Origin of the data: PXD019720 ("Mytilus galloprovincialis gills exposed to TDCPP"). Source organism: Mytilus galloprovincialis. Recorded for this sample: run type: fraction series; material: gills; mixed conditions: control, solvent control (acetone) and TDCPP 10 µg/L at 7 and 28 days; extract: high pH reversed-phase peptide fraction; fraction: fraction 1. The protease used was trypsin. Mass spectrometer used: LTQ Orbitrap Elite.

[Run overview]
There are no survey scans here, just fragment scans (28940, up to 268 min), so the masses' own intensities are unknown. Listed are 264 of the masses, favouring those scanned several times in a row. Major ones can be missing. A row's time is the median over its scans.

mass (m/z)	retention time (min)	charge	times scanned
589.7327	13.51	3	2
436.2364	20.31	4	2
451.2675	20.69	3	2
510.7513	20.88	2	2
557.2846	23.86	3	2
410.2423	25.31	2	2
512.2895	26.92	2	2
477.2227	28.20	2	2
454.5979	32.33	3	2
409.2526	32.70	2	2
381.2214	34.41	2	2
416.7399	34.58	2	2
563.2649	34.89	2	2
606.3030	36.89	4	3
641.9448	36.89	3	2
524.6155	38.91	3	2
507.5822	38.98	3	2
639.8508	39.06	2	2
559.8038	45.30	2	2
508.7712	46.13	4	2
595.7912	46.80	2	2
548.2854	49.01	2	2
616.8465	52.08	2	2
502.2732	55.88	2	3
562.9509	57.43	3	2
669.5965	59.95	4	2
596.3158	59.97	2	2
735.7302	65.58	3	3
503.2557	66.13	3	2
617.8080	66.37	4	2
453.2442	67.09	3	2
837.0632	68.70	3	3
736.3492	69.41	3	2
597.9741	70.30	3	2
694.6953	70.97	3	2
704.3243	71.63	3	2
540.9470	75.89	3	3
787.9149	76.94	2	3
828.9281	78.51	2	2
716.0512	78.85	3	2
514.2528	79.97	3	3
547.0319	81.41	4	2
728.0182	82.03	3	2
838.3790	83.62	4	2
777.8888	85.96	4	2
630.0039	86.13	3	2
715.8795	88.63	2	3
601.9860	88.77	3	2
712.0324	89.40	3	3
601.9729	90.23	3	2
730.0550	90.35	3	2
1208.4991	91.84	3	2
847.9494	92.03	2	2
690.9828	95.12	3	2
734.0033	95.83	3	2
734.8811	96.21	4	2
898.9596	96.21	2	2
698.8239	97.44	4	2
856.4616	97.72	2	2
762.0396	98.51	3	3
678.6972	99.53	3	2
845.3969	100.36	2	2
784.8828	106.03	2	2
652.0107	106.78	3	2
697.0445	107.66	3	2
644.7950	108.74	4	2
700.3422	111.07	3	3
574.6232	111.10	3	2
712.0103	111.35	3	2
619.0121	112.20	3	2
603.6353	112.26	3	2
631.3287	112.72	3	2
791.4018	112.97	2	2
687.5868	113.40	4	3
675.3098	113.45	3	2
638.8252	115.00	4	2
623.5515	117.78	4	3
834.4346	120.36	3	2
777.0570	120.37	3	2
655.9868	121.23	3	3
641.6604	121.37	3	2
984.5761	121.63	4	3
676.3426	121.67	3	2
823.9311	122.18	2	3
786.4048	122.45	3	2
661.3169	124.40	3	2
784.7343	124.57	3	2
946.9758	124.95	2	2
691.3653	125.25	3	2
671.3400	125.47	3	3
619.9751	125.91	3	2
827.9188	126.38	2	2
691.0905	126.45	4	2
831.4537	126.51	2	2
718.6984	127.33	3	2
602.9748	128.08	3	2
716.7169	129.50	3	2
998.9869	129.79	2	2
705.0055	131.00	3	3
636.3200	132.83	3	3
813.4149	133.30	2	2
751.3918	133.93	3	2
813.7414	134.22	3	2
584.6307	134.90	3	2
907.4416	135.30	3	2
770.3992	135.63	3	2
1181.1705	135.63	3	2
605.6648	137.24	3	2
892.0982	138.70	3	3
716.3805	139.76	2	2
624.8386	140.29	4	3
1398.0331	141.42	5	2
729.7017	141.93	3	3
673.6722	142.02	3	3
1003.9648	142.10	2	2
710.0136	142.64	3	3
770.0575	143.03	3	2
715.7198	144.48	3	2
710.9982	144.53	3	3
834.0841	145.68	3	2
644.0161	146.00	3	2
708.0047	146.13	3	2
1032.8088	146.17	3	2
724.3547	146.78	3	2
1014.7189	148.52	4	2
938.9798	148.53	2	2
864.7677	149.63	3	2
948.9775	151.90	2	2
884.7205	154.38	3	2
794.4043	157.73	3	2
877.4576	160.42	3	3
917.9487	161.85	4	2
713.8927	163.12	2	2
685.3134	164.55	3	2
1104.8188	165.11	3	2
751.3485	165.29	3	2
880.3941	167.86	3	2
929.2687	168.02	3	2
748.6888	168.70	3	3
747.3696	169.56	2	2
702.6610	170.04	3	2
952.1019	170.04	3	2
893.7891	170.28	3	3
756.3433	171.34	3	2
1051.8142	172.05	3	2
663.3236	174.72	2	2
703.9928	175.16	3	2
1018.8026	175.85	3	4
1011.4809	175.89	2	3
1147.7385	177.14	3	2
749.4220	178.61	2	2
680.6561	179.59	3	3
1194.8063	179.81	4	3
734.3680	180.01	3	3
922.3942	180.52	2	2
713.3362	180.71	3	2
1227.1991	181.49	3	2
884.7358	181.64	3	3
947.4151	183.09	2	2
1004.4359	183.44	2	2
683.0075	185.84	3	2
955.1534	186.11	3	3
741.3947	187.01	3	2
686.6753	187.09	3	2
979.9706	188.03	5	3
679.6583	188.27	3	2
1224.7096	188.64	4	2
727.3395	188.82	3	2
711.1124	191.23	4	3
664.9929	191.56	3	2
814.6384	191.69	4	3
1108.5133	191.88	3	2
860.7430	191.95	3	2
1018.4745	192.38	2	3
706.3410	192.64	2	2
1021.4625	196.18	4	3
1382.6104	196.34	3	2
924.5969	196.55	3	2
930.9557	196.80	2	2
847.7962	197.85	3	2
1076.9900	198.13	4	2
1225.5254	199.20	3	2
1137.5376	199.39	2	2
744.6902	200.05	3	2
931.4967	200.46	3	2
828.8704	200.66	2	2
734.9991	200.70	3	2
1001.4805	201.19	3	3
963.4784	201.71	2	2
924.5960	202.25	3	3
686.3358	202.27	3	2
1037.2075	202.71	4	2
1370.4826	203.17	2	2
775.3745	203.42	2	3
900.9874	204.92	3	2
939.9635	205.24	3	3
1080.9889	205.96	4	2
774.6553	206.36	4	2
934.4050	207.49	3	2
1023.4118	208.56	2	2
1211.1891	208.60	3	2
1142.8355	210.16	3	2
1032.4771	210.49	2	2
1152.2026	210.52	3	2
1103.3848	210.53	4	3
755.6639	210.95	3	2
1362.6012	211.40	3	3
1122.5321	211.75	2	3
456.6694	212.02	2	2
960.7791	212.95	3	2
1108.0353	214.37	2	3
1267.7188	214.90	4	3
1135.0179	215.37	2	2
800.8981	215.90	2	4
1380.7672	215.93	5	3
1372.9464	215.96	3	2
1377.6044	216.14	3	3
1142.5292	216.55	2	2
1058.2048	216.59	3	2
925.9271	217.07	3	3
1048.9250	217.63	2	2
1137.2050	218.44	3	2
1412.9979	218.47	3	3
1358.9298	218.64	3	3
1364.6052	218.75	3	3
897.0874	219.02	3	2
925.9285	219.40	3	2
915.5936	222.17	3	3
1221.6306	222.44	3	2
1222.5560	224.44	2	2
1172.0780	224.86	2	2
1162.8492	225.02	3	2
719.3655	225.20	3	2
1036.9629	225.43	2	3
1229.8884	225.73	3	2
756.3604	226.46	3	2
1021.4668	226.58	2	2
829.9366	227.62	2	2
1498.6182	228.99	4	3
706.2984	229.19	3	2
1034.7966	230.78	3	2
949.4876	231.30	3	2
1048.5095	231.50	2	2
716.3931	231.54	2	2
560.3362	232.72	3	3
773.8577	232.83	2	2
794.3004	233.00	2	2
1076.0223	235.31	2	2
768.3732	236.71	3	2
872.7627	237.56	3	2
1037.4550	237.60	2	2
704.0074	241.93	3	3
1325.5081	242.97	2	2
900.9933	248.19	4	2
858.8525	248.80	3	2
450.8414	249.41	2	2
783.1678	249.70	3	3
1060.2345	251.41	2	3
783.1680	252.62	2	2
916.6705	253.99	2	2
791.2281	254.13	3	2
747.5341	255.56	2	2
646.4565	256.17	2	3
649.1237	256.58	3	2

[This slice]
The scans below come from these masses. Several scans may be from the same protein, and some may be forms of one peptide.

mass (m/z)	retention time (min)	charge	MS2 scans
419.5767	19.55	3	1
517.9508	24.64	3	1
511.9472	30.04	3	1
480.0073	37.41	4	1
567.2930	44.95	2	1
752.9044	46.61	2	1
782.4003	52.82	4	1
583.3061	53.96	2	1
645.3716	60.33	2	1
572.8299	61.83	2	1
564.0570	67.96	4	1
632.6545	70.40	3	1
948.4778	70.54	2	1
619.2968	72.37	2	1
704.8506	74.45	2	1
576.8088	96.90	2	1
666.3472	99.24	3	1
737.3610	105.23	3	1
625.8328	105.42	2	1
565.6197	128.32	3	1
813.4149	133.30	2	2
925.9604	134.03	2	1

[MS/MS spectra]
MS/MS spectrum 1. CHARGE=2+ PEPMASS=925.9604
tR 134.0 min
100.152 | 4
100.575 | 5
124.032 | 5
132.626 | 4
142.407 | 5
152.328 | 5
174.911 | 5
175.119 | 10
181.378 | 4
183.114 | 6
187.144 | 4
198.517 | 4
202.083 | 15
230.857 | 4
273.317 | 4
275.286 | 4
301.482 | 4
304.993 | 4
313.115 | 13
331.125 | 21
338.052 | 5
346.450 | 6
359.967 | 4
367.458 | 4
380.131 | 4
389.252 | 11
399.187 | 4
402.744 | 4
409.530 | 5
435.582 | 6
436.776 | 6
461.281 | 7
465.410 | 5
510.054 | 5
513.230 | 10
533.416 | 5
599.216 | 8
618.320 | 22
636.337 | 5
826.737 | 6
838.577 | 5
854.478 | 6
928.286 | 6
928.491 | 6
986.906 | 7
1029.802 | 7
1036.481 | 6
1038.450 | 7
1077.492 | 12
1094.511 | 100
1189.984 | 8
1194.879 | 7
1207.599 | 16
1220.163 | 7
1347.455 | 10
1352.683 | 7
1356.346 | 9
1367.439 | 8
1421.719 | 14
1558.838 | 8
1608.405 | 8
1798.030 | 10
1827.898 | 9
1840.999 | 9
Peptide call: NSEVTLIPTYDNDTLR
Probability: 99%
From: Microtubule-associated protein 1 (MGAL_10B001951, A0A8B6FCP0)
Fragment assignments:
  1094.511 y(9)
  618.320 y(5)
  331.125 b(3)
  1207.599 y(10)
  202.083 b(2)
  1421.719 y(12)
  313.115 b(3)-H2O
  1077.492 y(9)-NH3
  389.252 y(3)
  513.230 b(5)-H2O
  175.119 y(1)

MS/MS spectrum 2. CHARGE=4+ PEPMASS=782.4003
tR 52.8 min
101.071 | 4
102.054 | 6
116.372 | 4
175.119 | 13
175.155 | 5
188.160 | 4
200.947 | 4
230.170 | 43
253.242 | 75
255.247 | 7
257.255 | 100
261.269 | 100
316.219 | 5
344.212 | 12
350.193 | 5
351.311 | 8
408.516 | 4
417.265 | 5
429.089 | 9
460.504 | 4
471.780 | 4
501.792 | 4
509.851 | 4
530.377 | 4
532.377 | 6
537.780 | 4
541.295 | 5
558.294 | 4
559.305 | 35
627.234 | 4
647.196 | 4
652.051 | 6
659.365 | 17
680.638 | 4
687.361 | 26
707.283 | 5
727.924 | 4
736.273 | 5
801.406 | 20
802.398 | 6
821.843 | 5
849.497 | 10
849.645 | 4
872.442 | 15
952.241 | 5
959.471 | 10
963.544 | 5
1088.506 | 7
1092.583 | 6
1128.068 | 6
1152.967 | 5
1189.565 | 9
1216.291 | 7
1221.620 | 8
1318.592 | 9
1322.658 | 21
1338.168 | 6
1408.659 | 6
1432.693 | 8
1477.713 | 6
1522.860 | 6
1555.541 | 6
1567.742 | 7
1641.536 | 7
Peptide call: (+229.16)-NTNQNASEETEK(+229.16)TEENTSEK(+229.16)R
Probability: 99%
From: Uncharacterized protein (AM593_06205, A0A3L5TQ24)
Fragment assignments:
  230.170 tag ion
  559.305 b(3)
  687.361 b(4)
  1322.658 y(9)
  801.406 b(5)
  659.365 a(4)
  872.442 b(6)
  175.119 y(1)
  344.212 b(1)
  959.471 b(7)
  849.497 y(5)
  1318.592 b(10)
  1221.620 y(8)
  1088.506 b(8)
  532.377 y(2)
  1092.583 y(7)
  1128.068 y(15)^2
  102.054 immonium E
  316.219 a(1)
  541.295 b(3)-H2O
  417.265 a(2)
  963.544 y(6)
  101.071 immonium Q

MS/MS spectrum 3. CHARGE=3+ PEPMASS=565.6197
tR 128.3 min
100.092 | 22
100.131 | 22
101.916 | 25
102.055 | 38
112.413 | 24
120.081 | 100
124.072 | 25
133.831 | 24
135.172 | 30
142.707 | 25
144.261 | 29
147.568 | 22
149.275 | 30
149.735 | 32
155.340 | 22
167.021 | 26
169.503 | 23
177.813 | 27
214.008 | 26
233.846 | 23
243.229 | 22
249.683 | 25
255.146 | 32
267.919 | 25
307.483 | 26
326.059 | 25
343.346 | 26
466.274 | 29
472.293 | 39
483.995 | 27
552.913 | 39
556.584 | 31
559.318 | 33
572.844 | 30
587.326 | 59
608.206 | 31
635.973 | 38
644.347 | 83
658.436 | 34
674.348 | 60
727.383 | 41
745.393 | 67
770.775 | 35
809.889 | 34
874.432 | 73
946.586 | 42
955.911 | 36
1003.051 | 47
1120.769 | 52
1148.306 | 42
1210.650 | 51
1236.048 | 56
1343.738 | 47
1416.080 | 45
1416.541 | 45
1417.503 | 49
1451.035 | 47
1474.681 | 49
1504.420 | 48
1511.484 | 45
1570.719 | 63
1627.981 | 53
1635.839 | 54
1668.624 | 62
Peptide call: (+229.16)-LEDGTEFDSSIPR
Probability: 99%
From: peptidylprolyl isomerase (AM593_10491, A0A3R5TR15)
Fragment assignments:
  120.081 immonium F
  644.347 b(4)
  874.432 b(6)
  745.393 b(5)
  674.348 y(6)
  587.326 b(3)
  727.383 b(5)-H2O
  472.293 b(2)
  102.055 immonium E
  559.318 y(5)
  255.146 y(2)-NH3

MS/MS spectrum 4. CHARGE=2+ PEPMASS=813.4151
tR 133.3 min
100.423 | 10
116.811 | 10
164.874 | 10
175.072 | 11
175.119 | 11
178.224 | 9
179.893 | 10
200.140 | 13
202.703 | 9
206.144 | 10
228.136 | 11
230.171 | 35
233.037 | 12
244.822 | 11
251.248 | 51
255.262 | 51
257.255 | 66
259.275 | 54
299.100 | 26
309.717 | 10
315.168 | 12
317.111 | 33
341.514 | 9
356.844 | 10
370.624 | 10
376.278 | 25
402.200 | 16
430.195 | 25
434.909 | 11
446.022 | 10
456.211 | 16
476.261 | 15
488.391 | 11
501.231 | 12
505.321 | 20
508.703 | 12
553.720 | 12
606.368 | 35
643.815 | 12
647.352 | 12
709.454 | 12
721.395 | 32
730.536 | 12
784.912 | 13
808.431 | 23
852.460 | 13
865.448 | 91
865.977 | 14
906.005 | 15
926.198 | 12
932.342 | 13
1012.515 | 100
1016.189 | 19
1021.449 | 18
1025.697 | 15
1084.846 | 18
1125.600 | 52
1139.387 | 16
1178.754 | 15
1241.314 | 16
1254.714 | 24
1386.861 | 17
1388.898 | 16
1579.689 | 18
Peptide call: DSNLALFGSDTEK(+229.16)
Probability: 99%
From: Actin-modulator (MGAL_10B052904, A0A8B6HHG6)
Fragment assignments:
  1012.515 y(7)
  865.448 y(6)
  1125.600 y(8)
  230.171 tag ion
  606.368 y(3)
  317.111 b(3)
  721.395 y(4)
  299.100 b(3)-H2O
  376.278 y(1)
  430.195 b(4)
  808.431 y(5)
  505.321 y(2)
  402.200 a(4)
  501.231 b(5)
  315.168 int SNL
  175.072 a(2)

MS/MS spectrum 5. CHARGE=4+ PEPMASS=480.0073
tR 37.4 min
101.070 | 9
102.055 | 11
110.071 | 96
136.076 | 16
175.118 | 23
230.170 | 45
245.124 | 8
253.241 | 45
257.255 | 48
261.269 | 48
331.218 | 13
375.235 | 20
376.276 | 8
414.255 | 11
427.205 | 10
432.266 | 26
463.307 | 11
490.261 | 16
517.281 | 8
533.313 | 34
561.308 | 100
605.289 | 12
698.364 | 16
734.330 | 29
Peptide call: (+229.16)-TTEHQK(+229.16)EDDLSR
Probability: 99%
From: Charged multivesicular body protein 1 (MGAL_10B039474, A0A8B6G3E3)
Fragment assignments:
  561.308 b(3)
  110.071 immonium H
  230.170 tag ion
  533.313 a(3)
  734.330 y(6)
  432.266 b(2)
  175.118 y(1)
  375.235 y(3)
  490.261 y(4)
  698.364 b(4)
  331.218 b(1)
  605.289 y(5)
  102.055 immonium E
  414.255 b(2)-H2O
  101.070 immonium Q
  245.124 y(2)-NH3

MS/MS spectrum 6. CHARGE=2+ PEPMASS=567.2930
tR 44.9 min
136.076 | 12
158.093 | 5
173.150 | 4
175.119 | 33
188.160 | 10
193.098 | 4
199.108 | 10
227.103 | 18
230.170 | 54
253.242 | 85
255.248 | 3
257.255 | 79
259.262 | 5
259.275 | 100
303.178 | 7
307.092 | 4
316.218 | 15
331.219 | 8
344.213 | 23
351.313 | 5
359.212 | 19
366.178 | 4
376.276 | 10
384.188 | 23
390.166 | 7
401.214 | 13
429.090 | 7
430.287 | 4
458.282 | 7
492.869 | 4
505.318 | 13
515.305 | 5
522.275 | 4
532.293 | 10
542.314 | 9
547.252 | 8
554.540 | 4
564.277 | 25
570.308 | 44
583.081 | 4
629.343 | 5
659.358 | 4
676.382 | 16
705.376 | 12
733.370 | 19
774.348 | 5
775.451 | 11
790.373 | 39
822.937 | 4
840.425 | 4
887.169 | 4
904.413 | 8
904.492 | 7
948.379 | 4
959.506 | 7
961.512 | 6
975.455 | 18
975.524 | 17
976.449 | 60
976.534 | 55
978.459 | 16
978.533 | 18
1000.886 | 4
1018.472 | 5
Peptide call: (+229.16)-NPEYPER
Probability: 90%
From: Dynein axonemal intermediate chain 4 (MGAL_10B011448, A0A8B6H5P5)
Fragment assignments:
  230.170 tag ion
  570.308 b(3)
  790.373 y(6)
  175.119 y(1)
  564.277 y(4)
  384.188 y(3)-NH3
  344.213 b(1)
  733.370 b(4)
  316.218 a(1)
  401.214 y(3)
  705.376 a(4)
  136.076 immonium Y
  542.314 a(3)
  547.252 y(4)-NH3
  390.166 int PEY
  158.093 y(1)-NH3

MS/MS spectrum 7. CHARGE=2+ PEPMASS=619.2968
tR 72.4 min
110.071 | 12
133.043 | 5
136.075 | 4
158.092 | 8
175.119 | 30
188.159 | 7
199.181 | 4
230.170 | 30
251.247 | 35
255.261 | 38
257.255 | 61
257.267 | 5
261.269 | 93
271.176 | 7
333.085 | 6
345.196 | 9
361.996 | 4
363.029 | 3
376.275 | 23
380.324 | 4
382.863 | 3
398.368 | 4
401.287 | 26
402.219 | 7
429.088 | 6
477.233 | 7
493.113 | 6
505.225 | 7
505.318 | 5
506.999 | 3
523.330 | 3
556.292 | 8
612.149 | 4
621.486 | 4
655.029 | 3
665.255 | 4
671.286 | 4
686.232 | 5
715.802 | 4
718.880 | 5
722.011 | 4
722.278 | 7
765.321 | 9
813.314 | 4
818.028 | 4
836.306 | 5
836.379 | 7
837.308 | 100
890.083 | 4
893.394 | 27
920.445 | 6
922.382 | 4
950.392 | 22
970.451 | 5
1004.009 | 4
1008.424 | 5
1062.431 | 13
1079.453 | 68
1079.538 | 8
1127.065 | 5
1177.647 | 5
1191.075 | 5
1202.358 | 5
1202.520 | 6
Peptide call: (+229.16)-DC(+57.02)C(+57.02)GDLIR
Probability: 99%
From: Fucolectin tachylectin-4 pentraxin-1 domain-containing protein (MGAL_10B042419, A0A8B6BGT2)
Fragment assignments:
  837.308 b(5)
  175.119 y(1)
  230.170 tag ion
  893.394 y(7)
  401.287 y(3)
  950.392 b(6)
  345.196 b(1)
  158.092 y(1)-NH3
  505.225 b(2)
  477.233 a(2)
  722.278 b(4)
  271.176 y(2)-NH3
  493.113 int C(+57.02)C(+57.02)GD
  333.085 int C(+57.02)GD
  133.043 immonium C(cam)
  665.255 b(3)

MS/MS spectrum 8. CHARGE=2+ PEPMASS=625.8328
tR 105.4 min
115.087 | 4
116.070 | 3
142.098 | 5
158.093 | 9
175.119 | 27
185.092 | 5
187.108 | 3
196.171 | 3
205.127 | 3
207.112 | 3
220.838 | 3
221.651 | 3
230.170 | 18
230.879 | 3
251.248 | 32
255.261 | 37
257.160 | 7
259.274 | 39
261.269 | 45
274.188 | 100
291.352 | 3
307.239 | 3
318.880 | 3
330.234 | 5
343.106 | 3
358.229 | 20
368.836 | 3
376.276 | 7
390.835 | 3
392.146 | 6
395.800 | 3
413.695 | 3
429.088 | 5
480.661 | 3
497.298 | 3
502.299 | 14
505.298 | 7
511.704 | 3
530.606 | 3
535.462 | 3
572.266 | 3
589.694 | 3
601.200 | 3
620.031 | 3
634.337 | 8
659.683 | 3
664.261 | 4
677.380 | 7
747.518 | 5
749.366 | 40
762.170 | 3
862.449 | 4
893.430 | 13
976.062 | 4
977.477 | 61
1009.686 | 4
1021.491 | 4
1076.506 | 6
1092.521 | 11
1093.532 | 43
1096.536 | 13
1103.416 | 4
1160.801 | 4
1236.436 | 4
Peptide call: (+229.16)-QFEDLDVR
Probability: 99%
From: Charged multivesicular body protein 1 (MGAL_10B039474, A0A8B6G3E3)
Fragment assignments:
  274.188 y(2)
  977.477 b(6)
  749.366 b(4)
  175.119 y(1)
  358.229 b(1)
  230.170 tag ion
  502.299 y(4)
  893.430 y(7)
  158.093 y(1)-NH3
  634.337 b(3)
  505.298 b(2)
  257.160 y(2)-NH3
  392.146 int FED
  330.234 a(1)
  862.449 b(5)

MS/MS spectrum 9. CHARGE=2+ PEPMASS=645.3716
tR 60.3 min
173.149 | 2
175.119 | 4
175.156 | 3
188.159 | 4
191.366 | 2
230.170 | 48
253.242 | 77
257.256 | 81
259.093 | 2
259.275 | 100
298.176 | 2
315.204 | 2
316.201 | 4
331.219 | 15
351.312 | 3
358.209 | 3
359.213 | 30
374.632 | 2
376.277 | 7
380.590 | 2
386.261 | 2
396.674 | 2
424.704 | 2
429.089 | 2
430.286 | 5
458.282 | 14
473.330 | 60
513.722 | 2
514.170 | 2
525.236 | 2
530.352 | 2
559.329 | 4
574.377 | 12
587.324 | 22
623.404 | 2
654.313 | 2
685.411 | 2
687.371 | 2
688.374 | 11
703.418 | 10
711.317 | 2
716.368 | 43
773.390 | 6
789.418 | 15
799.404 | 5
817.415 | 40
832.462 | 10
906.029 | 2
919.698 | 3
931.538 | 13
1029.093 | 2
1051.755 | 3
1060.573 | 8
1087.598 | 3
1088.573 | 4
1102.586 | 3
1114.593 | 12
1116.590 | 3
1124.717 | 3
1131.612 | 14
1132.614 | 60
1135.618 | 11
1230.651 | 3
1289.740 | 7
Peptide call: (+229.16)-EVEETPK(+229.16)
Probability: 99%
From: Uncharacterized protein (AM593_06205, A0A3L5TQ24)
Fragment assignments:
  473.330 y(2)
  230.170 tag ion
  716.368 b(4)
  817.415 b(5)
  359.213 b(1)
  587.324 b(3)
  331.219 a(1)
  789.418 a(5)
  458.282 b(2)
  931.538 y(6)
  574.377 y(3)
  688.374 a(4)
  832.462 y(5)
  703.418 y(4)
  376.277 y(1)
  1289.740 precursor
  799.404 b(5)-H2O
  430.286 a(2)
  559.329 a(3)
  685.411 y(4)-H2O

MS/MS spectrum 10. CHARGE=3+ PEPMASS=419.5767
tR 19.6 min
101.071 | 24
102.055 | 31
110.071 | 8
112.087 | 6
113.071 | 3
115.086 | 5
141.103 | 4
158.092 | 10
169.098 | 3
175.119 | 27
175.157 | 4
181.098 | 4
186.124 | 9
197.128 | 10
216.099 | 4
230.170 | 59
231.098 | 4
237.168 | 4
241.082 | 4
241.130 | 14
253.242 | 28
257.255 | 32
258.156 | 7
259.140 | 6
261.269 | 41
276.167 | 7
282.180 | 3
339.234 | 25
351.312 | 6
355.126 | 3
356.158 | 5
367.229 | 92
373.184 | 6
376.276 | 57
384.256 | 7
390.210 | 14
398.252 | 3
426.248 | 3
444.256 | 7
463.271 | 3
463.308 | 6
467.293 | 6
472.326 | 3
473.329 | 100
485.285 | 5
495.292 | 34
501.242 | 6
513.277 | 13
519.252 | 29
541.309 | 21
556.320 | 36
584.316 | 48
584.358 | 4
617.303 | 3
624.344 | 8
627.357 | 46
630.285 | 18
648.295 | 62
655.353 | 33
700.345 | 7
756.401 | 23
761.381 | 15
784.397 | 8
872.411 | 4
Peptide call: TRPASAAEPK(+229.16)
Probability: 99%
From: Microtubule-associated protein 1 (MGAL_10B001951, A0A8B6FCP0)
Fragment assignments:
  473.329 y(2)
  230.170 tag ion
  376.276 y(1)
  584.316 b(6)
  627.357 a(7)
  556.320 a(6)
  655.353 b(7)
  102.055 immonium E
  756.401 a(8)
  241.130 b(2)-NH3
  513.277 b(5)
  784.397 b(8)
  258.156 b(2)
  112.087 immonium R-NH3
  485.285 a(5)
  237.168 y(2)^2
  584.358 y(3)-H2O
  398.252 a(4)
  426.248 b(4)

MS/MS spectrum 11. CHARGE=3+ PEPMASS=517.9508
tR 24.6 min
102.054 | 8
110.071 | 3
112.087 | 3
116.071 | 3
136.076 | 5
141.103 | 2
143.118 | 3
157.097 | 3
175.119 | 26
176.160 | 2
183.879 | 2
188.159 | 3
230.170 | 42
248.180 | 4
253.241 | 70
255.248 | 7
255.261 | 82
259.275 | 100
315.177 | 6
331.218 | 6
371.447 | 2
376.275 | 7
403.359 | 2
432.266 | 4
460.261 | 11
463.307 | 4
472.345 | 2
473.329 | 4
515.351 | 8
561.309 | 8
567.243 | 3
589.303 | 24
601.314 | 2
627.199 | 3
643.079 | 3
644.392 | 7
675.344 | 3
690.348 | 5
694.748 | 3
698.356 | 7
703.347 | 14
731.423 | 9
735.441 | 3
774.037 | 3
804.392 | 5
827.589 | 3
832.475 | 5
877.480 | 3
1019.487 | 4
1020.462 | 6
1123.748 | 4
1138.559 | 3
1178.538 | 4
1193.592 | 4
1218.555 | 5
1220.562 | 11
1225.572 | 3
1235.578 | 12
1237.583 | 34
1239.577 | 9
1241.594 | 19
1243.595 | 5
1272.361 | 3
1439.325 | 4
Peptide call: (+229.16)-TEENTSEK(+229.16)R
Probability: 99%
From: Uncharacterized protein (AM593_06205, A0A3L5TQ24)
Fragment assignments:
  230.170 tag ion
  175.119 y(1)
  589.303 b(3)
  703.347 b(4)
  460.261 b(2)
  731.423 y(4)-NH3
  102.054 immonium E
  515.351 y(2)-NH3
  561.309 a(3)
  644.392 y(3)-NH3
  1020.462 b(7)
  331.218 b(1)
  804.392 b(5)
  832.475 y(5)-NH3
  432.266 a(2)
  112.087 immonium R-NH3

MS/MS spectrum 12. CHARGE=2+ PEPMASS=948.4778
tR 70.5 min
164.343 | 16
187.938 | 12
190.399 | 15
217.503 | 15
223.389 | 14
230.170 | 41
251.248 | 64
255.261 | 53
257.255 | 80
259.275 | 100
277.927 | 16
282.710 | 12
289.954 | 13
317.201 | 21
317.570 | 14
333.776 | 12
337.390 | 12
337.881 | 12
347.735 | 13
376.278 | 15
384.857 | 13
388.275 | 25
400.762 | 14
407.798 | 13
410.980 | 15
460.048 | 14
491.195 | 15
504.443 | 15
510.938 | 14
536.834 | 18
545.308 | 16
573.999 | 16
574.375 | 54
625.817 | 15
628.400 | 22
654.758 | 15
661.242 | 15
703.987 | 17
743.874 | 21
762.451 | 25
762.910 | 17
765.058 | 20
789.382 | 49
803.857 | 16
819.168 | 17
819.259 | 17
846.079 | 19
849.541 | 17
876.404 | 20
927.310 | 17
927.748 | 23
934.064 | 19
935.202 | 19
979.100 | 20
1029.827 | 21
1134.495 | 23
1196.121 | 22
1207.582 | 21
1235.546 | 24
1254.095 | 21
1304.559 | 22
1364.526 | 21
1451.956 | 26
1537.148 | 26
Peptide call: (+229.16)-SVEEDSEETSPTK(+229.16)
Probability: 99%
From: Uncharacterized protein (AM593_06205, A0A3L5TQ24)
Fragment assignments:
  574.375 y(3)
  789.382 b(5)
  230.170 tag ion
  388.275 a(2)
  762.451 y(5)
  1235.546 b(9)
  1134.495 b(8)
  1304.559 b(10)-H2O
  317.201 b(1)
  876.404 b(6)
  545.308 b(3)
  376.278 y(1)

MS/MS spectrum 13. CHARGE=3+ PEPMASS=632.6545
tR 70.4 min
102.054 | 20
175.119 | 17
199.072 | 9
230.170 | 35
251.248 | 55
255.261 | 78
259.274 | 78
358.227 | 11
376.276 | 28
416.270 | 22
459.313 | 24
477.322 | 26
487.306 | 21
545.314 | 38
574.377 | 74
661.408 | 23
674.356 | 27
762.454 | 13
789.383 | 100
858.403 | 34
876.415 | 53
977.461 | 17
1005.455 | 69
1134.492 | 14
Same neutral mass as scan 12, at another charge and at about the same time. Shared peaks include that scan's b(3), b(5), b(6), b(8), y(1), y(3) and y(5).
Peptide call: (+229.16)-SVEEDSEETSPTK(+229.16)
Probability: 99%
From: Uncharacterized protein (AM593_06205, A0A3L5TQ24)
Fragment assignments:
  789.383 b(5)
  574.377 y(3)
  1005.455 b(7)
  876.415 b(6)
  545.314 b(3)
  230.170 tag ion
  858.403 b(6)-H2O
  376.276 y(1)
  674.356 b(4)
  477.322 y(2)
  459.313 y(2)-H2O
  661.408 y(4)
  416.270 b(2)
  102.054 immonium E
  977.461 a(7)
  1134.492 b(8)
  762.454 y(5)

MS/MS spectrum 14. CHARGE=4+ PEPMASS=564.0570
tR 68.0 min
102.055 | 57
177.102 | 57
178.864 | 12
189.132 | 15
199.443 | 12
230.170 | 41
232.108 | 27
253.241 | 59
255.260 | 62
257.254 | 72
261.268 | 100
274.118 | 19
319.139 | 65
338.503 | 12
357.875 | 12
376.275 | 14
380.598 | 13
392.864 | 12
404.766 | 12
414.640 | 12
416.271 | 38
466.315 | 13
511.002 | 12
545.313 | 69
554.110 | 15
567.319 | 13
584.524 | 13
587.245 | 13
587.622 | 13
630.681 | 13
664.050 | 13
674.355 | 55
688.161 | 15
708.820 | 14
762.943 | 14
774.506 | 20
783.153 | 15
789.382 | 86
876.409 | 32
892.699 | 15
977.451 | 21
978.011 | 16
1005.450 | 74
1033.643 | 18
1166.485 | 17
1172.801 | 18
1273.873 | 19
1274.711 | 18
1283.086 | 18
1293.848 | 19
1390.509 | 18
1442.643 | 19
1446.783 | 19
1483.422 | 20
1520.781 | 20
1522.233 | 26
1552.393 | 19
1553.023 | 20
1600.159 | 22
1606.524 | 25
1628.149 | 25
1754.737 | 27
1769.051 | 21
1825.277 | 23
Against scan 13, the neutral mass is about 357.26 Da heavier. Recurring here: scan 13's b(2), b(3), b(4), b(5), b(6), b(7) and y(1).
Peptide call: (+229.16)-SVEEDSEETSPTK(+229.16)K(+229.16)
Probability: 99%
From: Uncharacterized protein (AM593_06205, A0A3L5TQ24)
Fragment assignments:
  789.382 b(5)
  1005.450 b(7)
  545.313 b(3)
  102.055 immonium E
  674.355 b(4)
  230.170 tag ion
  416.271 b(2)
  876.409 b(6)
  376.275 y(1)
  466.315 y(4)^2

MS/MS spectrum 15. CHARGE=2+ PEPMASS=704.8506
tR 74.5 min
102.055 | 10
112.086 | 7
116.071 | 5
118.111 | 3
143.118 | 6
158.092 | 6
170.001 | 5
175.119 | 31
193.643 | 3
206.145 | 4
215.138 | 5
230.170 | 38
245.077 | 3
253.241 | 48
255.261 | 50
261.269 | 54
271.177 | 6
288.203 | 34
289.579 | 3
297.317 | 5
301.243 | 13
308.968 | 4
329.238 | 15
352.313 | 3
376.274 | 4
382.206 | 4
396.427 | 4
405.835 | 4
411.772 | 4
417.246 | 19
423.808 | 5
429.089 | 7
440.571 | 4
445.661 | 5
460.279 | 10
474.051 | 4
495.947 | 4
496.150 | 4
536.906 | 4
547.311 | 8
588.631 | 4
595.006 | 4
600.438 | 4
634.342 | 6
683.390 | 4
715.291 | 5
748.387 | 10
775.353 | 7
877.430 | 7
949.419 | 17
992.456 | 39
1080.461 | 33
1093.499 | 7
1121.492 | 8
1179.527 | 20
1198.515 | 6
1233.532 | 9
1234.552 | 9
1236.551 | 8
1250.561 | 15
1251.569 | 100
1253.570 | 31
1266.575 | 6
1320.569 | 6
Peptide call: (+229.16)-VMSSNEDEIR
Probability: 99%
From: Uncharacterized protein (MGAL_10B076897, A0A8B6DLG9)
Fragment assignments:
  992.456 b(7)
  230.170 tag ion
  288.203 y(2)
  1080.461 y(9)
  175.119 y(1)
  417.246 y(3)
  949.419 y(8)
  329.238 b(1)
  301.243 a(1)
  102.055 immonium E
  460.279 b(2)
  748.387 b(5)
  1121.492 b(8)
  547.311 b(3)
  1093.499 a(8)
  112.086 immonium R-NH3
  877.430 b(6)
  775.353 y(6)
  271.177 y(2)-NH3
  158.092 y(1)-NH3
  634.342 b(4)

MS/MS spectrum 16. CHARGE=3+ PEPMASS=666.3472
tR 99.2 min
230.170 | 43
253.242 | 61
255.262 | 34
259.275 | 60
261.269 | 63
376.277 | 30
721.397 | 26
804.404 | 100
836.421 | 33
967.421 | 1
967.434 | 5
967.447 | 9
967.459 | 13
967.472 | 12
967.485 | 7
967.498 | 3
Peptide call: (+229.16)-RSDTDILMDDETK(+229.16)
Probability: 90%
From: Solute carrier family 66 member 2 (MGAL_10B059205, A0A8B6E042)
Fragment assignments:
  804.404 b(5)
  230.170 tag ion
  836.421 y(5)
  376.277 y(1)
  721.397 y(4)
  967.459 y(6)

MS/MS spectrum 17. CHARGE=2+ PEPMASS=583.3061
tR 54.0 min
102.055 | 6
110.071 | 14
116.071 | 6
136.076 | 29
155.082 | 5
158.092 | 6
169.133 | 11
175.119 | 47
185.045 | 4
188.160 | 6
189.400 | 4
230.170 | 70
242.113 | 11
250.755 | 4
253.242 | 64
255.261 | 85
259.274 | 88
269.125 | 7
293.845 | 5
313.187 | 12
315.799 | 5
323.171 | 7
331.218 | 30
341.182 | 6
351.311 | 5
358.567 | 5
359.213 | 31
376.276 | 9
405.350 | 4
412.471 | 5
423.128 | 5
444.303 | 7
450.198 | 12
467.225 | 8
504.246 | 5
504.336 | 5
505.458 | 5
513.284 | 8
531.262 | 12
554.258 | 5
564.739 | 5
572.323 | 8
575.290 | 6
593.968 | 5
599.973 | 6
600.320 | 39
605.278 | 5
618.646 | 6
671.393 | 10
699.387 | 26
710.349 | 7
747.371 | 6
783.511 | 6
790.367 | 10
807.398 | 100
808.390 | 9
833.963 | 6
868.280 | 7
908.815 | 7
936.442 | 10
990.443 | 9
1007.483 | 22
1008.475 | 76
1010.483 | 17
Peptide call: (+229.16)-EPGSVYER
Probability: 98%
From: Solute carrier family 66 member 2 (MGAL_10B059205, A0A8B6E042)
Fragment assignments:
  807.398 y(7)
  230.170 tag ion
  175.119 y(1)
  600.320 b(4)
  359.213 b(1)
  331.218 a(1)
  136.076 immonium Y
  699.387 b(5)
  450.198 y(3)-NH3
  242.113 int PGS
  671.393 a(5)
  790.367 y(7)-NH3
  467.225 y(3)
  572.323 a(4)
  513.284 b(3)
  710.349 y(6)
  341.182 int PGSV
  102.055 immonium E
  158.092 y(1)-NH3
  504.246 int PGSVY

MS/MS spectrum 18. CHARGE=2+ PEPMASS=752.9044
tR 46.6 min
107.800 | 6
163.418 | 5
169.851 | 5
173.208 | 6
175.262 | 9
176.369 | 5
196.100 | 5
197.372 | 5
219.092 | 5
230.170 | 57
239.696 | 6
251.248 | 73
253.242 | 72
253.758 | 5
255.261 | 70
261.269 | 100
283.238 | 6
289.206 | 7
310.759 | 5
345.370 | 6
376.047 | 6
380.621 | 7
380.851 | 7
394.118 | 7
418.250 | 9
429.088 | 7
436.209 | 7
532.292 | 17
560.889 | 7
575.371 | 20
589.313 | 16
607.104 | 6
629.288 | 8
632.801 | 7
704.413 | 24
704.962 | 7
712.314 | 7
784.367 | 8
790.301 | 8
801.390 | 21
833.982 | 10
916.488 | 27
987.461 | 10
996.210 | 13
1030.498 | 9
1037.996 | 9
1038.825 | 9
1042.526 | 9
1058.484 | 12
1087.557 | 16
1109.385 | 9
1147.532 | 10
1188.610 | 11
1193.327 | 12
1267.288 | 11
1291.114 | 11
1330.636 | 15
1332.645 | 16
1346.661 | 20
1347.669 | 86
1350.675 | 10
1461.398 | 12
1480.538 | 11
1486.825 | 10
Peptide call: (+229.16)-STNGPDEGAAK(+229.16)
Probability: 99%
From: Chromobox protein 1 (MGAL_10B053858, A0A8B6FQN7)
Fragment assignments:
  230.170 tag ion
  916.488 y(7)
  704.413 y(5)
  801.390 b(6)
  575.371 y(4)
  532.292 b(3)
  589.313 b(4)
  1087.557 y(9)
  1058.484 b(9)
  1188.610 y(10)
  987.461 b(8)
  1030.498 a(9)
  418.250 b(2)
  784.367 b(6)-NH3
  289.206 a(1)

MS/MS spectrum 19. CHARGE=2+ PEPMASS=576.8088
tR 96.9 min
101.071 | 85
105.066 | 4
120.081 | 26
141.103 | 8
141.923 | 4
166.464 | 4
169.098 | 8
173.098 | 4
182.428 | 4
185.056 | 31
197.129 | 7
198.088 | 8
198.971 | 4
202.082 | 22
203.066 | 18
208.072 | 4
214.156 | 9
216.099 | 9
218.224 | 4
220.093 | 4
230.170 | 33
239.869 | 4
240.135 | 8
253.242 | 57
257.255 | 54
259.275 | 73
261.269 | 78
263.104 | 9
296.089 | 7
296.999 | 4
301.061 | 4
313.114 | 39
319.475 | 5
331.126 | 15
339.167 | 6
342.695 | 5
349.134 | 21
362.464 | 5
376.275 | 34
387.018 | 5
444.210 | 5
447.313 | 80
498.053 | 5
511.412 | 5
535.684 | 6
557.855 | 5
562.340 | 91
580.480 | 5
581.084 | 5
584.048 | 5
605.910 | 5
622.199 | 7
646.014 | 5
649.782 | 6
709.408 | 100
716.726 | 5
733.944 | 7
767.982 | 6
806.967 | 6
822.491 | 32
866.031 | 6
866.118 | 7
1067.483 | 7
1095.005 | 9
Peptide call: DSQLFDAK(+229.16)
Probability: 99%
From: Uncharacterized protein (MGAL_10B076897, A0A8B6DLG9)
Fragment assignments:
  709.408 y(4)
  562.340 y(3)
  101.071 immonium Q
  447.313 y(2)
  313.114 b(3)-H2O
  376.275 y(1)
  230.170 tag ion
  822.491 y(5)
  185.056 b(2)-H2O
  120.081 immonium F
  203.066 b(2)
  331.126 b(3)
  216.099 int SQ
  263.104 int FD
  198.088 int SQ-H2O
  444.210 b(4)

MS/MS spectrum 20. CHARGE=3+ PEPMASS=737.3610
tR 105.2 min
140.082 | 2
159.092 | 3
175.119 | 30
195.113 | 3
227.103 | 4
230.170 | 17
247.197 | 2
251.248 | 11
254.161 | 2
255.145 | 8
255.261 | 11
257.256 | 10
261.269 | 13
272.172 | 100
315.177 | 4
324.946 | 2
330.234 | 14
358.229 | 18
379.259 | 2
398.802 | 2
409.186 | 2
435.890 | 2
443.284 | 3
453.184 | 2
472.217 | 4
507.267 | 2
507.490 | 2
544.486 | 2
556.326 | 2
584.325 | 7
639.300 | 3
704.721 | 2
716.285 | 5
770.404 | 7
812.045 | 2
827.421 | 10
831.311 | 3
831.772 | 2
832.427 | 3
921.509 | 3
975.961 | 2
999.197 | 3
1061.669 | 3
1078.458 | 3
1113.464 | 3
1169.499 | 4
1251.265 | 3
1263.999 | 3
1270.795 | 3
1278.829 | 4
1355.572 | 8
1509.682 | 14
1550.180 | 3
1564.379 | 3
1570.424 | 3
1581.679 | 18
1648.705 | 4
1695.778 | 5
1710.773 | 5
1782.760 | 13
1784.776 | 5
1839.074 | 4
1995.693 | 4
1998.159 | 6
Peptide call: (+229.16)-QPEWGPALDEDRAEDPR
Probability: 85%
From: Transporter (MGAL_10B035031, A0A8B6HP71)
Fragment assignments:
  272.172 y(2)
  175.119 y(1)
  358.229 b(1)
  230.170 tag ion
  330.234 a(1)
  827.421 b(5)
  255.145 y(2)-NH3
  770.404 b(4)
  584.325 b(3)
  472.217 int EDRA
  227.103 int PE
  159.092 immonium W
  556.326 a(3)
  254.161 y(2)-H2O

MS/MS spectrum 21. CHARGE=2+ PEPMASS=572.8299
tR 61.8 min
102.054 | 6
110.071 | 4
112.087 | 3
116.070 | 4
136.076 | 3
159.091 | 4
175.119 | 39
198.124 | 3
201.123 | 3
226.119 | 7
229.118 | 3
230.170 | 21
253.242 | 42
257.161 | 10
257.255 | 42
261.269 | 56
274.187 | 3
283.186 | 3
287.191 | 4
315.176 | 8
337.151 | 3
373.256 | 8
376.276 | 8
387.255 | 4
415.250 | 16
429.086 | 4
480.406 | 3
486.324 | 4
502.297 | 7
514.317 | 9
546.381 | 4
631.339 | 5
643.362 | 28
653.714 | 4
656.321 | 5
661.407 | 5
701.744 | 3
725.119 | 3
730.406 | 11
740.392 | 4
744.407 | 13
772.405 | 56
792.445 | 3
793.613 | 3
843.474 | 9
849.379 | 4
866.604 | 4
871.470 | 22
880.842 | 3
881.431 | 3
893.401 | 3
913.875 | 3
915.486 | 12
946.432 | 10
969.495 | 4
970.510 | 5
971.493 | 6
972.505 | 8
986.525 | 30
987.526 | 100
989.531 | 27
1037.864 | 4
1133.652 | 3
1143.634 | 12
Peptide call: (+229.16)-GQVEEVVR
Probability: 99%
From: Alpha-mannosidase (MGAL_10B016126, A0A8B6GBC2)
Fragment assignments:
  772.405 b(5)
  175.119 y(1)
  643.362 b(4)
  871.470 b(6)
  230.170 tag ion
  415.250 b(2)
  744.407 a(5)
  730.406 y(6)
  257.161 y(2)-NH3
  514.317 b(3)
  843.474 a(6)
  373.256 y(3)
  502.297 y(4)
  102.054 immonium E
  631.339 y(5)
  486.324 a(3)
  287.191 b(1)
  387.255 a(2)
  112.087 immonium R-NH3
  274.187 y(2)

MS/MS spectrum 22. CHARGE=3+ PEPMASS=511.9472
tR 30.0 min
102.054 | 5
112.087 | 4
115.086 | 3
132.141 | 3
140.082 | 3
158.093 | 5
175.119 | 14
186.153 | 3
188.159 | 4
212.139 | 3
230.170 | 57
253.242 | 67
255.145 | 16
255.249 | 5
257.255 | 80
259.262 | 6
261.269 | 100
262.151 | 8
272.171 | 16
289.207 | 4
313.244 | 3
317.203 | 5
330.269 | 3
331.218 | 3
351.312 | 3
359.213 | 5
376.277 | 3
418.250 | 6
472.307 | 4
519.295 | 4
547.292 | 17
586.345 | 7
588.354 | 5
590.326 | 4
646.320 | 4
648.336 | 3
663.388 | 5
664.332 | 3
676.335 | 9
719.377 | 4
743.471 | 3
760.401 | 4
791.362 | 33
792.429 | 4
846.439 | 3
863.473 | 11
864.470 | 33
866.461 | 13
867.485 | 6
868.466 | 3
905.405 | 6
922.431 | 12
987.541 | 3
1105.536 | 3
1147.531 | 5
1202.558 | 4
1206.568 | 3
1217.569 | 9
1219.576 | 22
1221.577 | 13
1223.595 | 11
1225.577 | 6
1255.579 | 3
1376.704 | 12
Peptide call: (+229.16)-STEEDNK(+229.16)PR
Probability: 99%
From: Chromobox protein 1 (MGAL_10B053858, A0A8B6FQN7)
Fragment assignments:
  230.170 tag ion
  791.362 b(5)
  547.292 b(3)
  272.171 y(2)
  255.145 y(2)-NH3
  175.119 y(1)
  676.335 b(4)
  905.405 b(6)
  418.250 b(2)
  102.054 immonium E
  317.203 b(1)
  158.093 y(1)-NH3
  112.087 immonium R-NH3
  519.295 a(3)
  289.207 a(1)
  648.336 a(4)
  743.471 y(4)
  987.541 y(6)

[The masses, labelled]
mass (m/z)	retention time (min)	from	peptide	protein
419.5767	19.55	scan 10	TRPASAAEPK(+229.16)	Microtubule-associated protein 1 (A0A8B6FCP0)
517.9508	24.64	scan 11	(+229.16)-TEENTSEK(+229.16)R	Uncharacterized protein (A0A3L5TQ24)
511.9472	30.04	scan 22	(+229.16)-STEEDNK(+229.16)PR	Chromobox protein 1 (A0A8B6FQN7)
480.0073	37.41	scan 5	(+229.16)-TTEHQK(+229.16)EDDLSR	Charged multivesicular body protein 1 (A0A8B6G3E3)
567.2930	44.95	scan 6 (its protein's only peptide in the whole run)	(+229.16)-NPEYPER	Dynein axonemal intermediate chain 4 (A0A8B6H5P5) (rests on one peptide)
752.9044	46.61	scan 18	(+229.16)-STNGPDEGAAK(+229.16)	Chromobox protein 1 (A0A8B6FQN7)
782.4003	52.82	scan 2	(+229.16)-NTNQNASEETEK(+229.16)TEENTSEK(+229.16)R	Uncharacterized protein (A0A3L5TQ24)
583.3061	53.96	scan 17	(+229.16)-EPGSVYER	Solute carrier family 66 member 2 (A0A8B6E042)
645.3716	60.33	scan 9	(+229.16)-EVEETPK(+229.16)	Uncharacterized protein (A0A3L5TQ24)
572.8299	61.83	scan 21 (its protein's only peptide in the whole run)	(+229.16)-GQVEEVVR	Alpha-mannosidase (A0A8B6GBC2) (rests on one peptide)
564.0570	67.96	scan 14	(+229.16)-SVEEDSEETSPTK(+229.16)K(+229.16)	Uncharacterized protein (A0A3L5TQ24)
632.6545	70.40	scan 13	(+229.16)-SVEEDSEETSPTK(+229.16)	Uncharacterized protein (A0A3L5TQ24)
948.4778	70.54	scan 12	(+229.16)-SVEEDSEETSPTK(+229.16)	Uncharacterized protein (A0A3L5TQ24)
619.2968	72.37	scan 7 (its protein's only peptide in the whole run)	(+229.16)-DC(+57.02)C(+57.02)GDLIR	Fucolectin tachylectin-4 pentraxin-1 domain-containing protein (A0A8B6BGT2) (rests on one peptide)
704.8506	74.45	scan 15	(+229.16)-VMSSNEDEIR	Uncharacterized protein (A0A8B6DLG9)
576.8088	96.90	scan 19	DSQLFDAK(+229.16)	Uncharacterized protein (A0A8B6DLG9)
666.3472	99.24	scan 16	(+229.16)-RSDTDILMDDETK(+229.16)	Solute carrier family 66 member 2 (A0A8B6E042)
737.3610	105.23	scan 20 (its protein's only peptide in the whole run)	(+229.16)-QPEWGPALDEDRAEDPR	Transporter (A0A8B6HP71) (rests on one peptide)
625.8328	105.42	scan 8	(+229.16)-QFEDLDVR	Charged multivesicular body protein 1 (A0A8B6G3E3)
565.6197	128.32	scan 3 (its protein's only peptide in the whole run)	(+229.16)-LEDGTEFDSSIPR	peptidylprolyl isomerase (A0A3R5TR15) (rests on one peptide)
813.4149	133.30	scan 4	DSNLALFGSDTEK(+229.16)	Actin-modulator (A0A8B6HHG6)
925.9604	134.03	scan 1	NSEVTLIPTYDNDTLR	Microtubule-associated protein 1 (A0A8B6FCP0)

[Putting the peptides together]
- Scans 1 and 10: 2 peptides of Microtubule-associated protein 1 (MGAL_10B001951, A0A8B6FCP0). These scans cover residues 1373-1382 and 1472-1487 of its 1529 residues.
- Scans 2, 9, 11, 12, 13 and 14: 5 peptides of Uncharacterized protein (AM593_06205, A0A3L5TQ24). These scans cover residues 24-30 and 56-90 of its 116 residues.
- Scans 5 and 8: 2 peptides of Charged multivesicular body protein 1 (MGAL_10B039474, A0A8B6G3E3). These scans cover residues 118-125 and 180-191 of its 198 residues.
- Scans 15 and 19: 2 peptides of Uncharacterized protein (MGAL_10B076897, A0A8B6DLG9). These scans cover residues 208-215 and 291-300 of its 529 residues.
- Scans 16 and 17: 2 peptides of Solute carrier family 66 member 2 (MGAL_10B059205, A0A8B6E042). These scans cover residues 298-310 and 650-657 of its 764 residues.
- Scans 18 and 22: 2 peptides of Chromobox protein 1 (MGAL_10B053858, A0A8B6FQN7). These scans cover residues 28-38 and 48-56 of its 132 residues.